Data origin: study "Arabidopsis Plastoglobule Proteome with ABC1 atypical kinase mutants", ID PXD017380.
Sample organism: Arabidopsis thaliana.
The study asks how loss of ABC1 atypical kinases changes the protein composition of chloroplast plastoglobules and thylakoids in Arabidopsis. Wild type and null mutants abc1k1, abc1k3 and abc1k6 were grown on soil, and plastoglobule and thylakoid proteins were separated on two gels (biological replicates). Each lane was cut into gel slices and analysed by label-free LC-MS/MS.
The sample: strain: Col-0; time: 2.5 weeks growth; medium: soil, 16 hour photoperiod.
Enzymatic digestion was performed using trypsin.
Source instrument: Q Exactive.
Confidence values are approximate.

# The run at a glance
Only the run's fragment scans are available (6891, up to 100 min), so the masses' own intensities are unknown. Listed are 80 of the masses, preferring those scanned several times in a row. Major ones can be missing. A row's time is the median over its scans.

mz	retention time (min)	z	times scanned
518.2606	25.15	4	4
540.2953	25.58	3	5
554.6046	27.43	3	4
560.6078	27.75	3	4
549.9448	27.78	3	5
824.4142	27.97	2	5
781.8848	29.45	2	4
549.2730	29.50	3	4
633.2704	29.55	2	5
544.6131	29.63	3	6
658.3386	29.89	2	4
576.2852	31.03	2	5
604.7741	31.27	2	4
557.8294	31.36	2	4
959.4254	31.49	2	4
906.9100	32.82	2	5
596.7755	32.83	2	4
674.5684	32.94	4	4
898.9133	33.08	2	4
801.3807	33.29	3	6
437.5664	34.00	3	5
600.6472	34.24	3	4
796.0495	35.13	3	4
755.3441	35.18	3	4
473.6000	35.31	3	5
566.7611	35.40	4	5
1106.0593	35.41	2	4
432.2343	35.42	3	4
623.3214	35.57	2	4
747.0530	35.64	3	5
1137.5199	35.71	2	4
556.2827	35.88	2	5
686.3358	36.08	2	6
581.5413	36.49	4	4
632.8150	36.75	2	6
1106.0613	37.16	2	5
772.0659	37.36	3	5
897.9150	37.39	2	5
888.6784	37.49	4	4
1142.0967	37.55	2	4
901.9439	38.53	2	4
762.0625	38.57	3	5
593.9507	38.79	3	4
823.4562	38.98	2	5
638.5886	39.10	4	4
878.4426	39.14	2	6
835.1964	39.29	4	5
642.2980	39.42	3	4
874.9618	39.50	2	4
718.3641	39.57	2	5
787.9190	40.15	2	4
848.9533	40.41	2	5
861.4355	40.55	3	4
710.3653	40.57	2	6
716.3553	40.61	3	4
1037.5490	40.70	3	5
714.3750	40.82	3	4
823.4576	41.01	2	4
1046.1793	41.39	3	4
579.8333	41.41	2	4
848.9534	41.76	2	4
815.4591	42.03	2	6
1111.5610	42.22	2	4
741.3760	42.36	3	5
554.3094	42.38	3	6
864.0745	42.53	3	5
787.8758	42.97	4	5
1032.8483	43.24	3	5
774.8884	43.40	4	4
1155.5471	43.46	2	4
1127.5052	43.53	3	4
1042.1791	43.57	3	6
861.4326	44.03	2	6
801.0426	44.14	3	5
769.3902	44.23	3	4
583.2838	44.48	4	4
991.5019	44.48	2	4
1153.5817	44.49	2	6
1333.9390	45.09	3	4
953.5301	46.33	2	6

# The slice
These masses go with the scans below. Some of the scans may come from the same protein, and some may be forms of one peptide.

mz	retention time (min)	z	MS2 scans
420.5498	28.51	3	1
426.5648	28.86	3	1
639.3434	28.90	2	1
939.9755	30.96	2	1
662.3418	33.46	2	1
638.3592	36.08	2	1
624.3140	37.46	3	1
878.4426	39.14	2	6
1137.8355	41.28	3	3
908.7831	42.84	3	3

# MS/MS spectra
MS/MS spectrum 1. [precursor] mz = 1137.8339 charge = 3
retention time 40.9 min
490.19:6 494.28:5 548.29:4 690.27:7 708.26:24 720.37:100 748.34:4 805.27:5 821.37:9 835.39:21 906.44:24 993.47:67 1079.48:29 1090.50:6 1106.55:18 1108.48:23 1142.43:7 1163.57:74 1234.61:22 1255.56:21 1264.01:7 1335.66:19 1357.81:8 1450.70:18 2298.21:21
First choice: no reliable match

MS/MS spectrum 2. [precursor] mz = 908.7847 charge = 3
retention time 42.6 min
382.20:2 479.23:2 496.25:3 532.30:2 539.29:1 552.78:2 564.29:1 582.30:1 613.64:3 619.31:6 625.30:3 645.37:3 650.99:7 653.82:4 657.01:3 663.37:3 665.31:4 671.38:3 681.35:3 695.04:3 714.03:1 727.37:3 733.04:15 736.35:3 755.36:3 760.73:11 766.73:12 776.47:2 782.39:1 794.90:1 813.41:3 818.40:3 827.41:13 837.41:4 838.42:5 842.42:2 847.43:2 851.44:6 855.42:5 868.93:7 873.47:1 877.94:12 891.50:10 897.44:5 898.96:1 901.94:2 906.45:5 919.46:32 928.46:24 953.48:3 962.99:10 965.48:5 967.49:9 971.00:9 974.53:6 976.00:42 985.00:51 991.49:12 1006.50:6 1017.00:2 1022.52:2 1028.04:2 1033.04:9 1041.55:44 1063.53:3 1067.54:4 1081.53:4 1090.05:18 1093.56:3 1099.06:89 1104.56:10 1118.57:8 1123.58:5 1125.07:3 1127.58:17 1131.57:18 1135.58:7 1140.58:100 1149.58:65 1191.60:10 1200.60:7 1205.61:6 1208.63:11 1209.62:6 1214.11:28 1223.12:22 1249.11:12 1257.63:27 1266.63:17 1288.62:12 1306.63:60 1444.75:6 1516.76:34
First choice: GPLNNWATHLSDPLHTTIIDTFSSS
P(correct): 99%
Protein: Chlorophyll a-b binding protein CP29.2, chloroplastic (LHCB4.2, Q9XF88) (or a close relative)
Assigned peaks:
b4	382.20
b5-NH3	479.23
b5	496.25
b10(2+)	552.78
b12(2+)	653.82
b6-NH3	665.31
b7-NH3	736.35
b15-H2O(2+)	818.40
b15(2+)	827.41
b16-H2O(2+)	868.93
b16(2+)	877.94
b17-H2O(2+)	919.46
b17(2+)	928.46
b18-H2O(2+)	976.00
b18(2+)	985.00
b9	991.49
b19-NH3(2+)	1033.04
b19(2+)	1041.55
b20-H2O(2+)	1090.05
b20(2+)	1099.06
b10	1104.56
b21-H2O(2+)	1140.58
b21(2+)	1149.58
b11	1191.60
b22-H2O(2+)	1214.11
b22(2+)	1223.12
b23-H2O(2+)	1257.63
b23(2+)	1266.63
b12-H2O	1288.62
b12	1306.63
b14	1516.76

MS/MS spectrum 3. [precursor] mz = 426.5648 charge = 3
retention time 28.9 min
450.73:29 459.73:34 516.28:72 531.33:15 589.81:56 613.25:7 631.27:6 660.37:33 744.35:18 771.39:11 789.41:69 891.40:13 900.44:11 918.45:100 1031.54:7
First choice: VFLEEEKDLR
P(correct): 99%
Protein: PsbP domain-containing protein 1, chloroplastic (PPD1, O23403)
Assigned peaks:
y7-H2O(2+)	450.73
y7(2+)	459.73
y8(2+)	516.28
y4	531.33
y9(2+)	589.81
y5	660.37
y6-H2O	771.39
y6	789.41
y7-H2O	900.44
y7	918.45
y8	1031.54

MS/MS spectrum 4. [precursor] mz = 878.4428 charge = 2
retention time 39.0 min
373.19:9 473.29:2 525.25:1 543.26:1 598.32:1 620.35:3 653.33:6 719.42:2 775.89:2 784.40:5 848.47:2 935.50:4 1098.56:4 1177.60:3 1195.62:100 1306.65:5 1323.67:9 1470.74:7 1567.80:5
First choice: STPFQPYSEVFGLQR
P(correct): 65%
Other possibilities: STPFQPYSEVFGIQR (confidence 35%)
The sequence fits with Ile and with Leu.
Protein: Chlorophyll a-b binding protein CP29.2, chloroplastic (LHCB4.2, Q9XF88) (or a close relative)
Assigned peaks for the leading candidate:
int(PFQ)	373.19
y4	473.29
b5-H2O	543.26
y10(2+)	598.32
y5	620.35
y11-H2O(2+)	653.33
y6	719.42
y13-NH3(2+)	775.89
y13(2+)	784.40
y7	848.47
y8	935.50
y9	1098.56
y10-H2O	1177.60
y10	1195.62
y11-NH3	1306.65
y11	1323.67
y12	1470.74
y13	1567.80

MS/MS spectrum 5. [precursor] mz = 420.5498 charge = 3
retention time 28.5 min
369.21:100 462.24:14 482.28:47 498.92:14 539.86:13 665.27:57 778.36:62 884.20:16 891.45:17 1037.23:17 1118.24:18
First choice: FRECELIHGR
P(correct): 80%
Protein: Chlorophyll a-b binding protein CP29.2, chloroplastic (LHCB4.2, Q9XF88) (or a close relative), if the peptide is right
Assigned peaks:
y4	482.28
b5	665.27
b6	778.36
b7	891.45

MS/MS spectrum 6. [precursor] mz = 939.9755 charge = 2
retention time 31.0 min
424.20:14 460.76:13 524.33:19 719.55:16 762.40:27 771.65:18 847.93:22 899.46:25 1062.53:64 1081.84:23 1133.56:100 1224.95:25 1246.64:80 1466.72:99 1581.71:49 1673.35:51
First choice: ANLNGYLAYHTGQSLEK
P(correct): 90%
Protein: ATP-dependent Clp protease proteolytic subunit 5, chloroplastic (CLPP5, Q9S834)
Assigned peaks:
y7	762.40
y8	899.46
y9	1062.53
y10	1133.56
y11	1246.64
y13	1466.72

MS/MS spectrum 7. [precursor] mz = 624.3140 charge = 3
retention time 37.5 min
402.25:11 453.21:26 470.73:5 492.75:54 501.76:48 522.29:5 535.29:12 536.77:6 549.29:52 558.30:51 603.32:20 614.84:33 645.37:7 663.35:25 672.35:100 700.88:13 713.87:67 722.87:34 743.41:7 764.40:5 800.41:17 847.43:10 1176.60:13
Against scan 2, this peptide measures about 853.41 Da lighter. Moved by the same mass, divided by the ion's charge: scan 2's b12 to 453.21 (b4 here), b14 to 663.35 (b6 here), b17(2+) to 501.76 (b9(2+) here), b18(2+) to 558.30 (b10(2+) here), b19(2+) to 614.84 (b11(2+) here).
First choice: HLSDPLHTTIIDTFSSS
P(correct): 99%
Protein: Chlorophyll a-b binding protein CP29.2, chloroplastic (LHCB4.2, Q9XF88) (or a close relative)
Assigned peaks:
b4	453.21
b9-H2O(2+)	492.75
b9(2+)	501.76
b10-H2O(2+)	549.29
b10(2+)	558.30
b11(2+)	614.84
b6	663.35
b12(2+)	672.35
b13-H2O(2+)	713.87
b13(2+)	722.87
b7	800.41

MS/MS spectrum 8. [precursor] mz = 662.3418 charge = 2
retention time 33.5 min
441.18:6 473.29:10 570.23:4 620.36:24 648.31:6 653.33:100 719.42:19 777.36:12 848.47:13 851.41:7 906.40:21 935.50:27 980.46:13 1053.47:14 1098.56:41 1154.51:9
First choice: QPYSEVFGIQR
P(correct): 50%
Other possibilities: QPYSEVFGLQR (confidence 50%)
The sequence fits with Ile and with Leu.
Protein: Chlorophyll a-b binding protein CP29.2, chloroplastic (LHCB4.2, Q9XF88) (or a close relative)
Assigned peaks for the leading candidate:
y4	473.29
y5	620.36
prec-H2O(2+)	653.33
y6	719.42
y7	848.47
b7	851.41
y8	935.50
y9	1098.56

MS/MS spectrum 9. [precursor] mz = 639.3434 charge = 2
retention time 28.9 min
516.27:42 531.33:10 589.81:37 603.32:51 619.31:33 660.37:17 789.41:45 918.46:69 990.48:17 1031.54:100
The same neutral mass as scan 3, in a different charge state and at about the same time. Shared peaks include that scan's y4, y5, y6, y7, y8, y8(2+) and y9(2+).
First choice: VFLEEEKDLR
P(correct): 99%
Protein: PsbP domain-containing protein 1, chloroplastic (PPD1, O23403)
Assigned peaks:
y8(2+)	516.27
y4	531.33
y9(2+)	589.81
y5	660.37
y6	789.41
y7	918.46
b8	990.48
y8	1031.54

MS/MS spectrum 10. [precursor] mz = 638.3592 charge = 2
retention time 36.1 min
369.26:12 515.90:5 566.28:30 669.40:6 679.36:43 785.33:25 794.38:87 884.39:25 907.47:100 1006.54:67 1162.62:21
First choice: LGVVLDIYNNR
P(correct): 99%
Protein: Glutathione S-transferase F12 (GSTF12, Q9FE46)
Assigned peaks:
b4	369.26
y4	566.28
y5	679.36
y6	794.38
y7	907.47
y8	1006.54
y10	1162.62

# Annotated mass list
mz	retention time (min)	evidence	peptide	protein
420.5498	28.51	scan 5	FRECELIHGR (uncertain)	LHCB4.2 (or a close relative), if the peptide is right
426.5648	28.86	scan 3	VFLEEEKDLR	PPD1
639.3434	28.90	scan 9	VFLEEEKDLR	PPD1
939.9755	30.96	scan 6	ANLNGYLAYHTGQSLEK	CLPP5
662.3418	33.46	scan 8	QPYSEVFGIQR (I or L uncertain)	LHCB4.2 (or a close relative)
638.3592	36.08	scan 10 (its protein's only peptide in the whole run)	LGVVLDIYNNR	GSTF12 (rests on one peptide)
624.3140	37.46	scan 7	HLSDPLHTTIIDTFSSS	LHCB4.2 (or a close relative)
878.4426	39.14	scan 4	STPFQPYSEVFGLQR (I or L uncertain)	LHCB4.2 (or a close relative)
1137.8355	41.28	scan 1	unknown	-
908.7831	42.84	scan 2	GPLNNWATHLSDPLHTTIIDTFSSS	LHCB4.2 (or a close relative)

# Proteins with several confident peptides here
- Scans 2, 4, 7 and 8: 4 peptides of Chlorophyll a-b binding protein CP29.2, chloroplastic (LHCB4.2, Q9XF88). These scans cover residues 118-132 and 263-287 of its 287 residues. Each could also come from a close relative. Scan 5 may belong here too.